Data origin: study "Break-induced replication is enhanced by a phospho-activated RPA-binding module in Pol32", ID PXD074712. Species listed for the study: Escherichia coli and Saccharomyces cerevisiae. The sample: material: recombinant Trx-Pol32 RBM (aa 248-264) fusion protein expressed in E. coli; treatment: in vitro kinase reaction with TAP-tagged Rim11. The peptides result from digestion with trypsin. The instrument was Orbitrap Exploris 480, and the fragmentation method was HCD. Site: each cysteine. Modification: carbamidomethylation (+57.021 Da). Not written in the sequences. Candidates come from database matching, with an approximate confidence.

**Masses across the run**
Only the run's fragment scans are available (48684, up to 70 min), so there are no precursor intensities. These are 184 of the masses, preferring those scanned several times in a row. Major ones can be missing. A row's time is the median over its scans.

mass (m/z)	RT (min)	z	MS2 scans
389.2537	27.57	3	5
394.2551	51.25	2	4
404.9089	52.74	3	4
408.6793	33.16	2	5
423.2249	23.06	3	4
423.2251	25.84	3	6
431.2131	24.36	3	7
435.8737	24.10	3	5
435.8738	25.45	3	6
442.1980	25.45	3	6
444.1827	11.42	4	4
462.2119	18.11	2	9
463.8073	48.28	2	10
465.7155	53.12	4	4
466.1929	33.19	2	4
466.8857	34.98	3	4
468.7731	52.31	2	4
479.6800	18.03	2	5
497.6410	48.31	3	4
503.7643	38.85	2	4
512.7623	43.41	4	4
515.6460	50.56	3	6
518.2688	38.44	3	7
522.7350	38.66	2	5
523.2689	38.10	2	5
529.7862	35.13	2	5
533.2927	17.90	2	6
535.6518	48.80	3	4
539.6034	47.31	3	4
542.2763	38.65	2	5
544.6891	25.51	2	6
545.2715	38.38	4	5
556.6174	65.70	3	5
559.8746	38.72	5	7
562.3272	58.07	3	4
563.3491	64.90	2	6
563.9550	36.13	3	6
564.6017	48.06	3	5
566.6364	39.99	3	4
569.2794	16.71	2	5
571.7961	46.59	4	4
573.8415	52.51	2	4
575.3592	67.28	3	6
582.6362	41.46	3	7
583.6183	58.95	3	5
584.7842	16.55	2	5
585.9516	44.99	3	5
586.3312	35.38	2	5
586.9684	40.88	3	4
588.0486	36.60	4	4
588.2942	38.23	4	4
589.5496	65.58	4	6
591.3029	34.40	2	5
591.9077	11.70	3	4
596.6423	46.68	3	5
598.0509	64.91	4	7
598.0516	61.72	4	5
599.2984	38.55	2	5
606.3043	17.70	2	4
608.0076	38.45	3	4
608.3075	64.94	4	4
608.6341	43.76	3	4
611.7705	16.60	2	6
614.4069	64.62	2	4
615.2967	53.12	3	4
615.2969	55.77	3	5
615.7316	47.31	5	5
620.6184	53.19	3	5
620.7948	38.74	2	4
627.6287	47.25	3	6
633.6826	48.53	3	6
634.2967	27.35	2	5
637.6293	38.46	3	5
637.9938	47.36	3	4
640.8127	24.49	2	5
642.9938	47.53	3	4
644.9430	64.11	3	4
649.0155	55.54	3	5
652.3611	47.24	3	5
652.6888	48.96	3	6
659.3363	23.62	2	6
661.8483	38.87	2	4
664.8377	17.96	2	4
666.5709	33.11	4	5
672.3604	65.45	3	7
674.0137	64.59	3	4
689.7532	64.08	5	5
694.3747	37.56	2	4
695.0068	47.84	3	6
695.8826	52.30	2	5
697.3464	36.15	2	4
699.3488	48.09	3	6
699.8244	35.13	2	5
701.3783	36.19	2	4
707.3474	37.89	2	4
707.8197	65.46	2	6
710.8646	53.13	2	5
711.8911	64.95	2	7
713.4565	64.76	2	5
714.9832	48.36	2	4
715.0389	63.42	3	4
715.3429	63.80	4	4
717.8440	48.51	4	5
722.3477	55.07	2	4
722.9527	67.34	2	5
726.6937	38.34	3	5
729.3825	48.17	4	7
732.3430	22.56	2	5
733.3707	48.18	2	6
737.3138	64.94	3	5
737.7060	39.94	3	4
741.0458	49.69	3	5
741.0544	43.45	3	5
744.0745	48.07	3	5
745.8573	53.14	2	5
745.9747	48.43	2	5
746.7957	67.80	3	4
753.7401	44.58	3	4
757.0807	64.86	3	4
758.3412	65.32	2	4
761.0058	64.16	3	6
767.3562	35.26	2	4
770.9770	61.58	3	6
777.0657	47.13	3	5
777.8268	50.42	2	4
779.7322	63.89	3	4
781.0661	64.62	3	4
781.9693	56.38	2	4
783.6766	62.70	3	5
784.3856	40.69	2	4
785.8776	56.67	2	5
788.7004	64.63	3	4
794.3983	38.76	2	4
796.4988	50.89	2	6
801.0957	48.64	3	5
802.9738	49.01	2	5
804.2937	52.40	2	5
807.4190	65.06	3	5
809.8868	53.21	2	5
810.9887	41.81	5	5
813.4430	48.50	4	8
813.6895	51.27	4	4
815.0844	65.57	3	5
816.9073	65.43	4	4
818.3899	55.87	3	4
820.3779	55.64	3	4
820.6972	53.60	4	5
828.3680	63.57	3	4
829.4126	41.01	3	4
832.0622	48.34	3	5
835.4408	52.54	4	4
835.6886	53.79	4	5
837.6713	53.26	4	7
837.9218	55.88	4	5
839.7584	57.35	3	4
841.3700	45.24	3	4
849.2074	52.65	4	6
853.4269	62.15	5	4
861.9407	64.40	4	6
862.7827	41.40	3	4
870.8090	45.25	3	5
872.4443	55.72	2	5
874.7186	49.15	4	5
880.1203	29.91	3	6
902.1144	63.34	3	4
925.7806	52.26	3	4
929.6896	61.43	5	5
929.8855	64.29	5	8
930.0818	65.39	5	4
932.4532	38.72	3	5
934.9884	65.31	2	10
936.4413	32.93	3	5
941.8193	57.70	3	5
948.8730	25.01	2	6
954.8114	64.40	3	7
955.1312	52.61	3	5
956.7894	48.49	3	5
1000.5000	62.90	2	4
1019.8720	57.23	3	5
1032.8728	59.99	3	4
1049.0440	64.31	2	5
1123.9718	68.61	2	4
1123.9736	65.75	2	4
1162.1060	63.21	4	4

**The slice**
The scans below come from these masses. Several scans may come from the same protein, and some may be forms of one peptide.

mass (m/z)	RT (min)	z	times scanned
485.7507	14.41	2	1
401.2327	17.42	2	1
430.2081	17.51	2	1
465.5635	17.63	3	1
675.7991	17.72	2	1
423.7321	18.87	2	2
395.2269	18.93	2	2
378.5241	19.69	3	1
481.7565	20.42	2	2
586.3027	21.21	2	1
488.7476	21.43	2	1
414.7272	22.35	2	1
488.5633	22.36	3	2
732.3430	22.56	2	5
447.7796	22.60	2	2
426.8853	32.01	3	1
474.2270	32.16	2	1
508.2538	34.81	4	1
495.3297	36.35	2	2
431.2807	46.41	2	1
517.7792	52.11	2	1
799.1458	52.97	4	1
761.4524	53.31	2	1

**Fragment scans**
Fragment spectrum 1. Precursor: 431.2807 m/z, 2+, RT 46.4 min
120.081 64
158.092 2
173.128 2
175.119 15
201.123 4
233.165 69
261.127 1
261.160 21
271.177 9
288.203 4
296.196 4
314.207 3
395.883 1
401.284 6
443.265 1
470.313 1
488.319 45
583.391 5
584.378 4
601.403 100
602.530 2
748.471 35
Possible sequences:
1) LFLSILR 99%
Assignments:
m/z 601.403: y5+
m/z 233.165: a2+
m/z 120.081: imm F
m/z 488.319: y4+
m/z 748.471: y6+
m/z 261.160: b2+
m/z 175.119: y1+
m/z 271.177: y2-NH3+
m/z 401.284: y3+
m/z 583.391: y5-H2O+
m/z 584.378: y5-NH3+
m/z 296.196: int. LSI-H2O
m/z 201.123: int. LS
m/z 288.203: y2+
m/z 314.207: int. LSI
m/z 158.092: y1-NH3+
m/z 173.128: int. LS-CO
m/z 470.313: y4-H2O+
m/z 443.265: b4-H2O+

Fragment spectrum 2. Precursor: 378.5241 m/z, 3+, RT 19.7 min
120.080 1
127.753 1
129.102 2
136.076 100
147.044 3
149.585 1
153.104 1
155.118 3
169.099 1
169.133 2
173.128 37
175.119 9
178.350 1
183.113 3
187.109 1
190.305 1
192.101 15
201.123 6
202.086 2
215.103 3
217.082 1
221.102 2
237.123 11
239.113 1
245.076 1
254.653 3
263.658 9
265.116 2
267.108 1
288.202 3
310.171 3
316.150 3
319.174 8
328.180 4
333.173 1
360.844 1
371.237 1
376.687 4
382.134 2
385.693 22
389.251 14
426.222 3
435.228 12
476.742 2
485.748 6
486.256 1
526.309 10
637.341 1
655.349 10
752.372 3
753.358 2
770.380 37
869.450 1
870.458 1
Possible sequences:
1) YTVDEHTIR 99%
Assignments:
m/z 136.076: imm Y
m/z 173.128: int. TV-CO
m/z 770.380: y6+
m/z 385.693: y6++
m/z 389.251: y3+
m/z 435.228: y7++
m/z 237.123: a2+
m/z 655.349: y5+
m/z 526.309: y4+
m/z 263.658: y4++
m/z 175.119: y1+
m/z 319.174: y5-H2O++
m/z 485.748: y8++
m/z 201.123: int. TV
m/z 328.180: y5++
m/z 376.687: y6-H2O++
m/z 254.653: y4-H2O++
m/z 183.113: int. TV-H2O
m/z 426.222: y7-H2O++
m/z 215.103: int. VD
m/z 316.150: int. TVD
m/z 752.372: y6-H2O+
m/z 288.202: y2+
m/z 476.742: y8-H2O++
m/z 753.358: y6-NH3+
m/z 265.116: b2+
m/z 382.134: int. DEH
m/z 221.102: int. HT-H2O
m/z 637.341: y5-H2O+
m/z 187.109: int. VD-CO
m/z 245.076: int. DE
m/z 267.108: int. EH
m/z 371.237: y3-H2O+
m/z 239.113: int. HT
m/z 217.082: int. DE-CO
m/z 869.450: y7+

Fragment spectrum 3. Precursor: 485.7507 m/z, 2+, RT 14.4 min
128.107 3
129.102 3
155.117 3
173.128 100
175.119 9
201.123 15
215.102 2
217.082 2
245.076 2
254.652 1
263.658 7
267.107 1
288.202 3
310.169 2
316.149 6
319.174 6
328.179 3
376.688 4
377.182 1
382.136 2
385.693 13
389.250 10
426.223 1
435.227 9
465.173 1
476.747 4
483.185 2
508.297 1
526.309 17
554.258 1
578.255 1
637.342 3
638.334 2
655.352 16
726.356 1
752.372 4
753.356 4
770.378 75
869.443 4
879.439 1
Against scan 2, this peptide measures about 163.06 Da lighter. The peaks in common include scan 2's y4+, y4++, y5+, y5++, y6+, y6++, y7+ and y7++.
Possible sequences:
1) TVDEHTIR 99%
Assignments:
m/z 173.128: a2+
m/z 770.378: y6+
m/z 526.309: y4+
m/z 655.352: y5+
m/z 201.123: b2+
m/z 385.693: y6++
m/z 389.250: y3+
m/z 175.119: y1+
m/z 435.227: y7++
m/z 263.658: y4++
m/z 316.149: b3+
m/z 319.174: y5-H2O++
m/z 753.356: y6-NH3+
m/z 869.443: y7+
m/z 752.372: y6-H2O+
m/z 476.747: parent-H2O++
m/z 376.688: y6-H2O++
m/z 328.179: y5++
m/z 637.342: y5-H2O+
m/z 288.202: y2+
m/z 483.185: int. DEHT
m/z 382.136: int. DEH
m/z 215.102: int. VD
m/z 217.082: int. DE-CO
m/z 245.076: int. DE
m/z 377.182: y6-NH3++
m/z 426.223: y7-H2O++
m/z 508.297: y4-H2O+
m/z 254.652: y4-H2O++
m/z 267.107: int. EH

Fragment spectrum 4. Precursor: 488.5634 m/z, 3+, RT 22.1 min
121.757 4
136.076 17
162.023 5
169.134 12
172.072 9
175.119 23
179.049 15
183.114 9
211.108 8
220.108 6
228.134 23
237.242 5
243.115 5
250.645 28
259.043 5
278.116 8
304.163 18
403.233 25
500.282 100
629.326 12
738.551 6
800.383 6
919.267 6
Possible sequences:
1) LNYSGEGNEPVER 99%
Assignments:
m/z 500.282: y4+
m/z 250.645: y4++
m/z 403.233: y3+
m/z 228.134: b2+
m/z 175.119: y1+
m/z 304.163: y2+
m/z 136.076: imm Y
m/z 629.326: y5+
m/z 172.072: int. GN
m/z 278.116: int. NY
m/z 211.108: b2-NH3+
m/z 800.383: y7+

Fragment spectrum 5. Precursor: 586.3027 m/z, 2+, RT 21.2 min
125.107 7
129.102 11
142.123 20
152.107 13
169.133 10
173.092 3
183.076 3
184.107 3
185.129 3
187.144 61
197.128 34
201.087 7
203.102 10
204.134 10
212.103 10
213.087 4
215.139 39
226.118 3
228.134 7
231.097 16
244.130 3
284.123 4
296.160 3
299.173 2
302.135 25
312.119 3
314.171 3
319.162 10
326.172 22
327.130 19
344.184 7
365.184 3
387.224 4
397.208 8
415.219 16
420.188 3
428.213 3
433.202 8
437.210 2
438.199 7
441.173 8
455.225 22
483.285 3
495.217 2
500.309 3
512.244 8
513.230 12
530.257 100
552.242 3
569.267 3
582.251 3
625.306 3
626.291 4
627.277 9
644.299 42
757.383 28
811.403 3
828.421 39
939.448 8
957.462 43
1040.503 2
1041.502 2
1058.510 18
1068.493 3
Possible sequences:
1) LTEALNPNDKG 99%
Assignments:
m/z 530.257: y5+
m/z 187.144: a2+
m/z 957.462: y9+
m/z 644.299: y6+
m/z 828.421: y8+
m/z 215.139: b2+
m/z 197.128: b2-H2O+
m/z 757.383: y7+
m/z 302.135: y3-NH3+
m/z 326.172: b3-H2O+
m/z 455.225: int. PNDK
m/z 327.130: int. PND
m/z 1058.510: y10+
m/z 415.219: b4+
m/z 231.097: int. TE
m/z 513.230: y5-NH3+
m/z 212.103: int. NP
m/z 203.102: int. TE-CO
m/z 204.134: y2+
m/z 319.162: y3+
m/z 627.277: y6-NH3+
m/z 939.448: y9-H2O+
m/z 512.244: y5-H2O+
m/z 441.173: int. NPND
m/z 397.208: b4-H2O+
m/z 433.202: y4+
m/z 228.134: int. LN
m/z 344.184: b3+
m/z 201.087: int. EA
m/z 626.291: y6-H2O+
m/z 213.087: int. TE-H2O
m/z 387.224: a4+
m/z 173.092: int. EA-CO
m/z 428.213: int. EALN
m/z 244.130: int. DK
m/z 296.160: int. EAL-H2O
m/z 185.129: int. AL
m/z 184.107: int. NP-CO
m/z 183.076: int. EA-H2O
m/z 314.171: int. EAL
m/z 1041.502: y10-H2O+ isotope
m/z 1040.503: y10-H2O+
m/z 299.173: int. ALN

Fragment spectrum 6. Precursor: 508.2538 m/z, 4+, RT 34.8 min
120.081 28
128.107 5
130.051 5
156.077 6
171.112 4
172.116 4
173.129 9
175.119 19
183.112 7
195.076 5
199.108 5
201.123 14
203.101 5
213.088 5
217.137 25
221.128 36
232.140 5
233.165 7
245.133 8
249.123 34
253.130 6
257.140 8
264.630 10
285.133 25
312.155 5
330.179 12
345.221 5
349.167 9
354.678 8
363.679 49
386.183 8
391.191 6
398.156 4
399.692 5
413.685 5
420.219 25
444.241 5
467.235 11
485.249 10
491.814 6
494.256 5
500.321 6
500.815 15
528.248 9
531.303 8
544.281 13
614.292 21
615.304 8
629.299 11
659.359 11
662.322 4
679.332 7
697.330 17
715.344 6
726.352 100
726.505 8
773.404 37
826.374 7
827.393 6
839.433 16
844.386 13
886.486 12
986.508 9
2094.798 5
Possible sequences:
1) HFTVETEVTFLPTHTDR 99%
Assignments:
m/z 726.352: y6+
m/z 363.679: y6++
m/z 221.128: int. FT-CO
m/z 249.123: int. FT
m/z 120.081: imm F
m/z 420.219: y7++
m/z 285.133: b2+
m/z 614.292: b5+
m/z 175.119: y1+
m/z 697.330: b6-H2O+
m/z 839.433: y7+
m/z 201.123: int. TV
m/z 544.281: y9++
m/z 844.386: b7+
m/z 467.235: b4-H2O+
m/z 629.299: y5+
m/z 485.249: b4+
m/z 264.630: y4++
m/z 986.508: y8+
m/z 349.167: b6-H2O++
m/z 173.129: int. TV-CO
m/z 528.248: y4+
m/z 257.140: a2+
m/z 354.678: y6-H2O++
m/z 386.183: b3+
m/z 826.374: b7-H2O+
m/z 183.112: int. TV-H2O
m/z 391.191: y3+
m/z 715.344: b6+
m/z 413.685: b7-H2O++
m/z 199.108: int. PT
m/z 171.112: int. PT-CO

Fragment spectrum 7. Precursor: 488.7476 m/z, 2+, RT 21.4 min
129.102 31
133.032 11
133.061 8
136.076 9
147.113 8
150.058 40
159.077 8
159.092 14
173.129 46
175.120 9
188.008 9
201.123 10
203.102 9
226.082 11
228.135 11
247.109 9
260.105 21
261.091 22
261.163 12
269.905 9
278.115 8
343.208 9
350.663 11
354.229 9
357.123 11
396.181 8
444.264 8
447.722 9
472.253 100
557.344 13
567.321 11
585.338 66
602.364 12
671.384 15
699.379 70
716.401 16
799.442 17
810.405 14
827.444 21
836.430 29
Possible sequences:
1) RVSELNQM 99%
Assignments:
m/z 472.253: b4+
m/z 699.379: b6+
m/z 585.338: b5+
m/z 150.058: y1+
m/z 261.091: y2-NH3+
m/z 827.444: b7+
m/z 260.105: y2-H2O+
m/z 799.442: a7+
m/z 671.384: a6+
m/z 810.405: b7-NH3+
m/z 557.344: a5+
m/z 567.321: b5-H2O+
m/z 228.135: int. LN
m/z 343.208: b3+
m/z 278.115: y2+

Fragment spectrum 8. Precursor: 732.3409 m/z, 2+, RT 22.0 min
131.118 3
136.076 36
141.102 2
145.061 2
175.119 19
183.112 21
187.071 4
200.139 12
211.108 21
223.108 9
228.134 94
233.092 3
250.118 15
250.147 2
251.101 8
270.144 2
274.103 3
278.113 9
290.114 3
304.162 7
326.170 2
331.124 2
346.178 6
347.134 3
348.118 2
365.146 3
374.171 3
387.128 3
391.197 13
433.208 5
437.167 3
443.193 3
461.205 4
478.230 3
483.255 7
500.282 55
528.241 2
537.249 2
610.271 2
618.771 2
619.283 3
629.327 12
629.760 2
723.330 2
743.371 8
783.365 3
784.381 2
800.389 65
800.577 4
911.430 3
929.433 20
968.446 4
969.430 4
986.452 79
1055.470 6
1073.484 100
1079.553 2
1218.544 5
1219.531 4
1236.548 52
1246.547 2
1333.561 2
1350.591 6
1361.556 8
Same neutral mass as scan 4, in a different charge state and at about the same time. Shared peaks include that scan's b2+, y1+, y2+, y4+, y5+ and y7+.
Possible sequences:
1) LNYSGEGNEPVER 99%
Assignments:
m/z 1073.484: y10+
m/z 228.134: b2+
m/z 986.452: y9+
m/z 800.389: y7+
m/z 500.282: y4+
m/z 1236.548: y11+
m/z 136.076: imm Y
m/z 211.108: b2-NH3+
m/z 929.433: y8+
m/z 175.119: y1+
m/z 250.118: int. NY-CO
m/z 391.197: b3+
m/z 200.139: a2+
m/z 629.327: y5+
m/z 278.113: int. NY
m/z 223.108: int. YS-CO
m/z 743.371: y6+
m/z 251.101: int. YS
m/z 304.162: y2+
m/z 483.255: y4-NH3+
m/z 1055.470: y10-H2O+
m/z 1350.591: y12+
m/z 1218.544: y11-H2O+
m/z 461.205: b4-NH3+
m/z 969.430: y9-NH3+
m/z 968.446: y9-H2O+
m/z 187.071: int. GE
m/z 1219.531: y11-NH3+
m/z 347.134: int. NYS-H2O
m/z 274.103: int. SGE
m/z 365.146: int. NYS
m/z 783.365: y7-NH3+
m/z 437.167: int. YSGE
m/z 374.171: b3-NH3+
m/z 478.230: b4+
m/z 233.092: int. YS-H2O
m/z 610.271: y11-NH3++
m/z 528.241: y10-H2O++
m/z 618.771: y11++
m/z 1333.561: y12-NH3+
m/z 145.061: int. SG
m/z 326.170: int. EPV
m/z 723.330: parent-H2O++
m/z 331.124: int. SGEG
m/z 537.249: y10++

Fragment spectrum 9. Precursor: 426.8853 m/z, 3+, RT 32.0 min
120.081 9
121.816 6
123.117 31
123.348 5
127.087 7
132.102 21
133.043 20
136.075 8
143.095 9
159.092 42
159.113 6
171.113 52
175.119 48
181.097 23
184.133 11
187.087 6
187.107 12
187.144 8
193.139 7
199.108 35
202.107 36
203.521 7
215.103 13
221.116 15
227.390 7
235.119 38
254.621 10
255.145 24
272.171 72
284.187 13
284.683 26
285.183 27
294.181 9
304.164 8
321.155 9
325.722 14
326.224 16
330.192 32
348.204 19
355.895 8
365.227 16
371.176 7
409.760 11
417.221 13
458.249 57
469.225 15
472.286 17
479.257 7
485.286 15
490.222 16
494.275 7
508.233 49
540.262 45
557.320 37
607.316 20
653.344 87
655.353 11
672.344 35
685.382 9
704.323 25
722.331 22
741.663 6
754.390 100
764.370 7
Possible sequences:
1) HPLCVDVWPR 99%
Assignments:
m/z 754.390: y6-NH3+
m/z 272.171: y2+
m/z 458.249: y3+
m/z 508.233: b4+
m/z 175.119: y1+
m/z 159.092: imm W
m/z 235.119: b2+
m/z 557.320: y4+
m/z 672.344: y5+
m/z 330.192: b3-H2O+
m/z 704.323: b6-H2O+
m/z 255.145: y2-NH3+
m/z 722.331: b6+
m/z 133.043: imm C(cam)
m/z 348.204: b3+
m/z 490.222: b4-H2O+
m/z 221.116: y3-NH3++
m/z 215.103: int. VD
m/z 187.107: int. VD-CO
m/z 254.621: b4++
m/z 371.176: int. PLC

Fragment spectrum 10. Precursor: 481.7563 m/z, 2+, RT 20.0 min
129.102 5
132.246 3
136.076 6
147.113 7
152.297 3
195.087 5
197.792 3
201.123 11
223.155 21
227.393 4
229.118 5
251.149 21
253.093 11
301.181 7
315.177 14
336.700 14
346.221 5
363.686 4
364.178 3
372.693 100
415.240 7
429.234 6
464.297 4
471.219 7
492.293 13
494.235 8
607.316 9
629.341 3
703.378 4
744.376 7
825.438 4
Possible sequences:
1) HLLQHDLS 99%
Assignments:
m/z 372.693: b6++
m/z 251.149: b2+
m/z 223.155: a2+
m/z 315.177: b5++
m/z 492.293: b4+
m/z 253.093: int. HD
m/z 201.123: y2-H2O+
m/z 494.235: int. LQHD
m/z 471.219: y4+
m/z 744.376: b6+
m/z 429.234: b7++
m/z 229.118: int. DL
m/z 346.221: b3-H2O+
m/z 363.686: b6-H2O++
m/z 825.438: y7+
m/z 464.297: a4+
m/z 629.341: b5+
m/z 364.178: b6-NH3++

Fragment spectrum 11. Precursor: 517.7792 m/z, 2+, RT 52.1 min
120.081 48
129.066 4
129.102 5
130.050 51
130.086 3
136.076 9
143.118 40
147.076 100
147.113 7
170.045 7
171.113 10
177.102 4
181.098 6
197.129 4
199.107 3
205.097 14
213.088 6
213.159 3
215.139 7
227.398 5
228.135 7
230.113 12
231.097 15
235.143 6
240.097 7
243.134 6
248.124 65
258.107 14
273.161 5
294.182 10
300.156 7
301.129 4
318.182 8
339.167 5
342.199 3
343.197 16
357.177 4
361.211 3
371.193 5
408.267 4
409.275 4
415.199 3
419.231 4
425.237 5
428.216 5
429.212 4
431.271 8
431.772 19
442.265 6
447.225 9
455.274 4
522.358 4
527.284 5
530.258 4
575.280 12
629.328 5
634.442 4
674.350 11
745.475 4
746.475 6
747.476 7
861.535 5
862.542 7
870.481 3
Possible sequences:
1) FGLEQVLTQ 99%
Assignments:
m/z 147.076: y1+
m/z 248.124: y2+
m/z 130.050: y1-NH3+
m/z 120.081: imm F
m/z 143.118: int. GL-CO
m/z 343.197: y3-H2O+
m/z 231.097: y2-NH3+
m/z 258.107: int. EQ
m/z 205.097: b2+
m/z 575.280: b5+
m/z 230.113: y2-H2O+
m/z 674.350: b6+
m/z 171.113: int. GL
m/z 447.225: b4+
m/z 318.182: b3+
m/z 300.156: int. GLE
m/z 240.097: int. EQ-H2O
m/z 228.135: int. QV
m/z 215.139: int. LT
m/z 442.265: y4-H2O+
m/z 243.134: int. LE
m/z 339.167: int. EQV-H2O
m/z 428.216: int. GLEQ
m/z 371.193: int. LEQ
m/z 357.177: int. EQV
m/z 177.102: a2+
m/z 197.129: int. LT-H2O
m/z 419.231: a4+
m/z 429.212: b4-H2O+
m/z 129.066: y1-H2O+
m/z 361.211: y3+
m/z 870.481: b8-H2O+
m/z 213.159: int. VL

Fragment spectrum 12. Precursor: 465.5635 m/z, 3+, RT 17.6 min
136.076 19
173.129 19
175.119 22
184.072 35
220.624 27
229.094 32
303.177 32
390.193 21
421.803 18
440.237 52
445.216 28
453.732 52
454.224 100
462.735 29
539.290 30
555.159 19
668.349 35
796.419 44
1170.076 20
Possible sequences:
1) NNELQQEVHQR 99%
Assignments:
m/z 454.224: y7-NH3++
m/z 453.732: y7-H2O++
m/z 440.237: y3+
m/z 796.419: y6+
m/z 668.349: y5+
m/z 229.094: b2+
m/z 303.177: y2+
m/z 462.735: y7++
m/z 220.624: y3++
m/z 175.119: y1+
m/z 390.193: y6-NH3++

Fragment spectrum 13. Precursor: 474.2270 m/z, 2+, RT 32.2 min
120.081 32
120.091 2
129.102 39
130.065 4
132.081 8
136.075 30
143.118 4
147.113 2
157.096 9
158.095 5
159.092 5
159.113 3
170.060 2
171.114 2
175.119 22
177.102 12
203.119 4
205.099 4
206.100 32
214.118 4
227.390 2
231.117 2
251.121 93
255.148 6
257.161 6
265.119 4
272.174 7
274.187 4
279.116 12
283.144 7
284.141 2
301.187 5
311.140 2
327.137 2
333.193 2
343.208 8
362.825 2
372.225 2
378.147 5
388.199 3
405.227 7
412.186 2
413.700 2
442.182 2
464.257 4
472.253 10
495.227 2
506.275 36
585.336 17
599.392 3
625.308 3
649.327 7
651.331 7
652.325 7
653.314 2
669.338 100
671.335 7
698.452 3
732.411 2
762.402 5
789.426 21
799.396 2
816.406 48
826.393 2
Possible sequences:
1) MFYTMVR 99%
Assignments:
m/z 669.338: y5+
m/z 251.121: a2+
m/z 816.406: y6+
m/z 506.275: y4+
m/z 120.081: imm F
m/z 136.075: imm Y
m/z 175.119: y1+
m/z 279.116: b2+
m/z 405.227: y3+
m/z 651.331: y5-H2O+
m/z 283.144: int. FY-CO
m/z 257.161: y2-NH3+
m/z 158.095: y1-NH3+
m/z 203.119: int. MV-CO
m/z 265.119: int. YT
m/z 274.187: y2+
m/z 388.199: y3-NH3+
m/z 412.186: int. FYT
m/z 231.117: int. MV
m/z 442.182: b3+
m/z 311.140: int. FY
m/z 495.227: int. YTMV
Likely interfering peptide: GVGFLEAPR, 2+, precursor 473.26. Ions: b2+ 157.096, b3+ 214.118, y2+ 272.174, y3+ 343.208, y4+ 472.253, y5+ 585.336, y7+ 789.426

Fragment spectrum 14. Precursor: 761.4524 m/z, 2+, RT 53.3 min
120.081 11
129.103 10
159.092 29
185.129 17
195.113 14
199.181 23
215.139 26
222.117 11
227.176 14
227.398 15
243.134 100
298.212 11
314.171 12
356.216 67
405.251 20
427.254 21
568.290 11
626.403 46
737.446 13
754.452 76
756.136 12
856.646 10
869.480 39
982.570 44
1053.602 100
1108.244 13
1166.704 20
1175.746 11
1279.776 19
Possible sequences:
1) LELIALDQPGLLAR 99%
Assignments:
m/z 243.134: b2+
m/z 1053.602: y10+
m/z 754.452: y7+
m/z 356.216: b3+
m/z 626.403: y6+
m/z 982.570: y9+
m/z 869.480: y8+
m/z 215.139: a2+
m/z 199.181: int. LI-CO
m/z 427.254: int. ELIA
m/z 1166.704: y11+
m/z 1279.776: y12+
m/z 185.129: int. IA
m/z 227.176: int. LI
m/z 298.212: int. LIA

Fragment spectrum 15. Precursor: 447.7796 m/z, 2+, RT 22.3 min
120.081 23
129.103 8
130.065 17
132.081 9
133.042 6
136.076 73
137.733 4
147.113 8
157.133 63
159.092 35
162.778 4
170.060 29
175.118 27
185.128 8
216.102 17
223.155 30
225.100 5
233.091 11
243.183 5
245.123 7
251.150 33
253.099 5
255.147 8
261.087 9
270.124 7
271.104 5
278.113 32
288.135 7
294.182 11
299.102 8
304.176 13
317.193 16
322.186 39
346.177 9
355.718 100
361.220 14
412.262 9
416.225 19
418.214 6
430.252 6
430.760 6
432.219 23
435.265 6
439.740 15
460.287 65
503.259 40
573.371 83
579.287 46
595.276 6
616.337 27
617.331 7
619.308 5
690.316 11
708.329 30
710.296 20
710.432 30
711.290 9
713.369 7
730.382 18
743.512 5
Possible sequences:
1) ALHLVVSR 99%
Assignments:
m/z 355.718: y6++
m/z 573.371: y5+
m/z 460.287: y4+
m/z 157.133: a2+
m/z 322.186: b3+
m/z 710.432: y6+
m/z 175.118: y1+
m/z 361.220: y3+
m/z 304.176: b3-H2O+
m/z 412.262: y7++
m/z 185.128: b2+
m/z 245.123: y2-NH3+

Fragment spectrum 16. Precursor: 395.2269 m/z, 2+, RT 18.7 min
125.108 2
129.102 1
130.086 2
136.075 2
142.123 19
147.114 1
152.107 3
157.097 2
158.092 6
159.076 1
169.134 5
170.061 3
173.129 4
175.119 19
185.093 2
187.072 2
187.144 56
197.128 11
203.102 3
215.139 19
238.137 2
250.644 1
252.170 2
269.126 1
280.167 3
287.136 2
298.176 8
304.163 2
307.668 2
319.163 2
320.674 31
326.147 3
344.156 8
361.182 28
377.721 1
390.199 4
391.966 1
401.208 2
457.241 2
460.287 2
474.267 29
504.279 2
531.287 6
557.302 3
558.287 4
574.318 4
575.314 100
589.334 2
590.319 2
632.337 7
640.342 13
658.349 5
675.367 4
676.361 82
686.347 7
Possible sequences:
1) ITTIGER 99%
Assignments:
m/z 575.314: y5+
m/z 676.361: y6+
m/z 187.144: a2+
m/z 474.267: y4+
m/z 361.182: y3+
m/z 215.139: b2+
m/z 175.119: y1+
m/z 197.128: b2-H2O+
m/z 298.176: b3-H2O+
m/z 344.156: y3-NH3+
m/z 158.092: y1-NH3+
m/z 658.349: y6-H2O+
m/z 558.287: y5-NH3+
m/z 557.302: y5-H2O+
m/z 203.102: int. TT
m/z 185.093: int. TT-H2O
m/z 187.072: int. GE
m/z 457.241: y4-NH3+
m/z 287.136: y2-NH3+
m/z 304.163: y2+
m/z 159.076: int. GE-CO

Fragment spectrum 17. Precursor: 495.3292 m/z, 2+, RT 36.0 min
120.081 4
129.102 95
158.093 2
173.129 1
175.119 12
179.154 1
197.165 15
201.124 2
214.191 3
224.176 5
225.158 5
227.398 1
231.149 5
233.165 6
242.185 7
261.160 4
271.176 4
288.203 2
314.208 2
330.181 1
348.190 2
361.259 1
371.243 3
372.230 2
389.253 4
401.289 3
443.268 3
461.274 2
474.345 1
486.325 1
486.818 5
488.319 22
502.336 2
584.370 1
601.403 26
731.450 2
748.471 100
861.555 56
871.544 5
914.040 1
Relative to scan 1, this peptide measures about 128.10 Da heavier. The peaks in common include that scan's y1+, y2+, y3+, y4+, y5+ and y6+. Shifted by that mass: scan 1's b2+ to 389.253 (b3+ here).
Possible sequences:
1) KLFLSILR 99%
Assignments:
m/z 748.471: y6+
m/z 861.555: y7+
m/z 601.403: y5+
m/z 488.319: y4+
m/z 175.119: y1+
m/z 242.185: b2+
m/z 233.165: int. LF-CO
m/z 224.176: b2-H2O+
m/z 486.818: parent-NH3++
m/z 225.158: b2-NH3+
m/z 261.160: int. LF
m/z 120.081: imm F
m/z 389.253: b3+
m/z 271.176: y2-NH3+
m/z 371.243: b3-H2O+
m/z 401.289: y3+
m/z 214.191: a2+
m/z 201.124: int. LS
m/z 158.093: y1-NH3+
m/z 288.203: y2+
m/z 731.450: y6-NH3+
m/z 314.208: int. LSI
m/z 461.274: int. LFLS
m/z 348.190: int. FLS
m/z 502.336: b4+
m/z 372.230: b3-NH3+
m/z 486.325: parent-H2O++
m/z 474.345: a4+
m/z 330.181: int. FLS-H2O
m/z 361.259: a3+
m/z 584.370: y5-NH3+
m/z 173.129: int. LS-CO

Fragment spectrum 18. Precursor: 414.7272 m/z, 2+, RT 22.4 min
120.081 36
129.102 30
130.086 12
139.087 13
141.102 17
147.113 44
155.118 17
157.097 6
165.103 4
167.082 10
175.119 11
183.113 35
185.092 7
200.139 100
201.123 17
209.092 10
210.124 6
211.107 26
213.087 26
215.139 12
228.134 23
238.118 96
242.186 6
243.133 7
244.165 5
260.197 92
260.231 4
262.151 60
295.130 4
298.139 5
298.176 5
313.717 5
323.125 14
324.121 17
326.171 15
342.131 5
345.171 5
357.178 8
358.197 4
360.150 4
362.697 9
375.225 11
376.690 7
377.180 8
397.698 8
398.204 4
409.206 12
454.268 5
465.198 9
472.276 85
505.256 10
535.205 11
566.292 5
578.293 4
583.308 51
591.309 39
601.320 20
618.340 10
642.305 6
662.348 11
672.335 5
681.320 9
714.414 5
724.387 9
Possible sequences:
1) NLEPDIK 99%
Assignments:
m/z 200.139: a2+
m/z 260.197: y2+
m/z 472.276: y4+
m/z 583.308: y5-H2O+
m/z 147.113: y1+
m/z 129.102: y1-H2O+
m/z 211.107: b2-NH3+
m/z 213.087: int. PD
m/z 228.134: b2+
m/z 601.320: y5+
m/z 324.121: int. EPD-H2O
m/z 326.171: int. PDI
m/z 130.086: y1-NH3+
m/z 215.139: int. LE-CO
m/z 375.225: y3+
m/z 357.178: b3+
m/z 243.133: int. LE
m/z 185.092: int. PD-CO
m/z 210.124: b2-H2O+
m/z 242.186: y2-H2O+
m/z 454.268: y4-H2O+
m/z 342.131: int. EPD
m/z 358.197: y3-NH3+

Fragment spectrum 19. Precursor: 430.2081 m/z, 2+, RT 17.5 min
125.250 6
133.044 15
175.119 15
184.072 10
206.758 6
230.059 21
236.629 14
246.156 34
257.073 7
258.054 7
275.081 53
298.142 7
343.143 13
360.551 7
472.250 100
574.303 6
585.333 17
Possible sequences:
1) CNIPEAR 95%
Assignments:
m/z 472.250: y4+
m/z 275.081: b2+
m/z 246.156: y2+
m/z 585.333: y5+
m/z 175.119: y1+
m/z 133.044: a1+
m/z 236.629: y4++
m/z 257.073: b2-H2O+
m/z 258.054: b2-NH3+
m/z 298.142: int. PEA

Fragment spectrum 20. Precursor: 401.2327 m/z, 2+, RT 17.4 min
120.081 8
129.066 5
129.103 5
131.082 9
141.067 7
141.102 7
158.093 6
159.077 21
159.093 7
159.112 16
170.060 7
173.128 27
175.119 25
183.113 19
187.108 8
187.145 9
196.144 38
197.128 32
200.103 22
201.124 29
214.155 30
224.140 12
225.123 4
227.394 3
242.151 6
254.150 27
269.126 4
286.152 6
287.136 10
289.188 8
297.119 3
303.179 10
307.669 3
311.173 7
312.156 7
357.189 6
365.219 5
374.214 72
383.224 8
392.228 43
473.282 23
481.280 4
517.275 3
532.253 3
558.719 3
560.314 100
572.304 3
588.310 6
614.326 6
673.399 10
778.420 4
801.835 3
Possible sequences:
1) QLSVAQR 99%
Assignments:
m/z 560.314: y5+
m/z 374.214: y3+
m/z 392.228: parent-H2O++
m/z 214.155: a2+
m/z 201.124: int. LS
m/z 173.128: int. LS-CO
m/z 175.119: y1+
m/z 473.282: y4+
m/z 200.103: int. AQ
m/z 183.113: int. LS-H2O
m/z 159.112: int. SV-CO
m/z 224.140: b2-H2O+
m/z 673.399: y6+
m/z 303.179: y2+
m/z 187.108: int. SV
m/z 311.173: b3-H2O+
m/z 312.156: b3-NH3+
m/z 357.189: y3-NH3+
m/z 286.152: y2-NH3+
m/z 158.093: y1-NH3+
m/z 242.151: b2+
m/z 225.123: b2-NH3+
m/z 481.280: b5-H2O+

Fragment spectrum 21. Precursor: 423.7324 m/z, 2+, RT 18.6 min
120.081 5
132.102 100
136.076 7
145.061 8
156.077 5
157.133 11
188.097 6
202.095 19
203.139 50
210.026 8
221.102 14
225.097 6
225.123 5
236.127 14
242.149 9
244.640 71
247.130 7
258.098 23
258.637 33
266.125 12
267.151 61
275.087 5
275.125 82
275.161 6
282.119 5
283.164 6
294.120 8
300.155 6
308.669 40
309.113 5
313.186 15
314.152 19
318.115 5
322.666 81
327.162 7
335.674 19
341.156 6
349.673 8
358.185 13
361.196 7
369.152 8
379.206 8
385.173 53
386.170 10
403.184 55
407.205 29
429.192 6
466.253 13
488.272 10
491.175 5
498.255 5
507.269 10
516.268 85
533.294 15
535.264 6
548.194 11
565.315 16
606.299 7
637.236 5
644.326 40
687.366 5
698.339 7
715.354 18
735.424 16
Possible sequences:
1) HHQLQAL 95%
Assignments:
m/z 132.102: y1+
m/z 516.268: b4+
m/z 275.125: b2+
m/z 322.666: b5++
m/z 403.184: b3+
m/z 385.173: b3-H2O+
m/z 203.139: y2+
m/z 644.326: b5+
m/z 258.637: b4++
m/z 314.152: b5-NH3++
m/z 313.186: y3-H2O+
m/z 358.185: b6++
m/z 266.125: int. HQ
m/z 488.272: a4+
m/z 507.269: int. HQLQ
m/z 242.149: int. QL
m/z 349.673: b6-NH3++
m/z 379.206: int. HQL
m/z 247.130: a2+
m/z 698.339: b6-NH3+
m/z 498.255: b4-H2O+

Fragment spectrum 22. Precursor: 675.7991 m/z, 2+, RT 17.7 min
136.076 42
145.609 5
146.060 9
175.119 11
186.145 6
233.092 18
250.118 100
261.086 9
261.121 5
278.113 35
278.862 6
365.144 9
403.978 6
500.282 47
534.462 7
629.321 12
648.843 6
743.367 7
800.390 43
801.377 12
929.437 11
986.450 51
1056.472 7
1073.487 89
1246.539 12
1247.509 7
Against scan 8, the neutral mass is about 113.08 Da lighter. Shared peaks include scan 8's y1+, y4+, y5+, y6+, y7+, y8+, y9+ and y10+. Shifted by that mass: scan 8's b3+ to 278.113 (b2+ here), b4+ to 365.144 (b3+ here).
Possible sequences:
1) NYSGEGNEPVER 99%
Assignments:
m/z 250.118: a2+
m/z 1073.487: y10+
m/z 986.450: y9+
m/z 500.282: y4+
m/z 800.390: y7+
m/z 136.076: imm Y
m/z 278.113: b2+
m/z 629.321: y5+
m/z 175.119: y1+
m/z 929.437: y8+
m/z 365.144: b3+
m/z 261.086: b2-NH3+
m/z 743.367: y6+
m/z 1056.472: y10-NH3+

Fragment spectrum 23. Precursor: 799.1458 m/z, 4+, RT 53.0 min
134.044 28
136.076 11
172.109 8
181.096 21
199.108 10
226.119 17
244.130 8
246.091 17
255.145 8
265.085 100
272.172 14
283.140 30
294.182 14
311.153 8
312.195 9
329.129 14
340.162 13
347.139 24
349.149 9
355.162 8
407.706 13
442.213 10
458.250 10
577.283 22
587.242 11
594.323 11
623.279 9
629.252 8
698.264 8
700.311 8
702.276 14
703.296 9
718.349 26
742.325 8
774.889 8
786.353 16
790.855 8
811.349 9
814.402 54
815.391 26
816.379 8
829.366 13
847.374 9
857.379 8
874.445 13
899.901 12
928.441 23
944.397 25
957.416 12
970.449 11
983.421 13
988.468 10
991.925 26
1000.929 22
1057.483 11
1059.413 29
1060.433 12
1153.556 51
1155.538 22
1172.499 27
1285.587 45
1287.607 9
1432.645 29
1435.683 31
Possible sequences:
1) MNTLPEQYANTALPTLPGQPQNPCVWPR 90%
Assignments:
m/z 814.402: y6+
m/z 1153.556: y9+
m/z 1435.683: y12+
m/z 283.140: int. PGQ
m/z 718.349: y12++
m/z 347.139: b3+
m/z 928.441: y7+
m/z 577.283: y9++
m/z 246.091: b2+
m/z 272.172: y2+
m/z 329.129: b3-H2O+
m/z 407.706: y6++
m/z 340.162: int. PQN
m/z 136.076: imm Y
m/z 594.323: int. PTLPGQ
m/z 442.213: b4-H2O+
m/z 458.250: y3+
m/z 349.149: int. YAN
m/z 774.889: y13++
m/z 355.162: int. PEQ
m/z 255.145: y2-NH3+

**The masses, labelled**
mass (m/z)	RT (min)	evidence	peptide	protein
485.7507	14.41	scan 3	TVDEHTIR	glnD
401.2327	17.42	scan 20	QLSVAQR	glnD
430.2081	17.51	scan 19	CNIPEAR	glnD
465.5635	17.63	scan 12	NNELQQEVHQR	glnD
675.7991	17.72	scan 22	NYSGEGNEPVER	glnD
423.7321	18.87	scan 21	HHQLQAL	glnD
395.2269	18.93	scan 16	ITTIGER	glnD
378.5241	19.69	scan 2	YTVDEHTIR	glnD
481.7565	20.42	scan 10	HLLQHDLS	glnD
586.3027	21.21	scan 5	LTEALNPNDKG	glnD
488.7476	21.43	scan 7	RVSELNQM	glnD
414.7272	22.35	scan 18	NLEPDIK	glnD
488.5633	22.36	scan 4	LNYSGEGNEPVER	glnD
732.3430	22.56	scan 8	LNYSGEGNEPVER	glnD
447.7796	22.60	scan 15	ALHLVVSR	glnD
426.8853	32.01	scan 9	HPLCVDVWPR	glnD
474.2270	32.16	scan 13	MFYTMVR	a variant or close relative of glnD
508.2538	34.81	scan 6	HFTVETEVTFLPTHTDR	glnD
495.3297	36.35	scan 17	KLFLSILR	glnD
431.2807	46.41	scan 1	LFLSILR	glnD (or a close relative)
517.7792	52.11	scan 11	FGLEQVLTQ	glnD
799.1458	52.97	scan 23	MNTLPEQYANTALPTLPGQPQNPCVWPR	glnD
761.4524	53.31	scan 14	LELIALDQPGLLAR	glnD

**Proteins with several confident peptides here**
- Scans 1, 2, 3, 4, 5, 6, 7, 8, 9, 10, 11, 12, 13, 14, 15, 16, 17, 18, 19, 20, 21, 22 and 23: 22 peptides of Bifunctional uridylyltransferase/uridylyl-removing enzyme (glnD, P27249) or of its close relatives.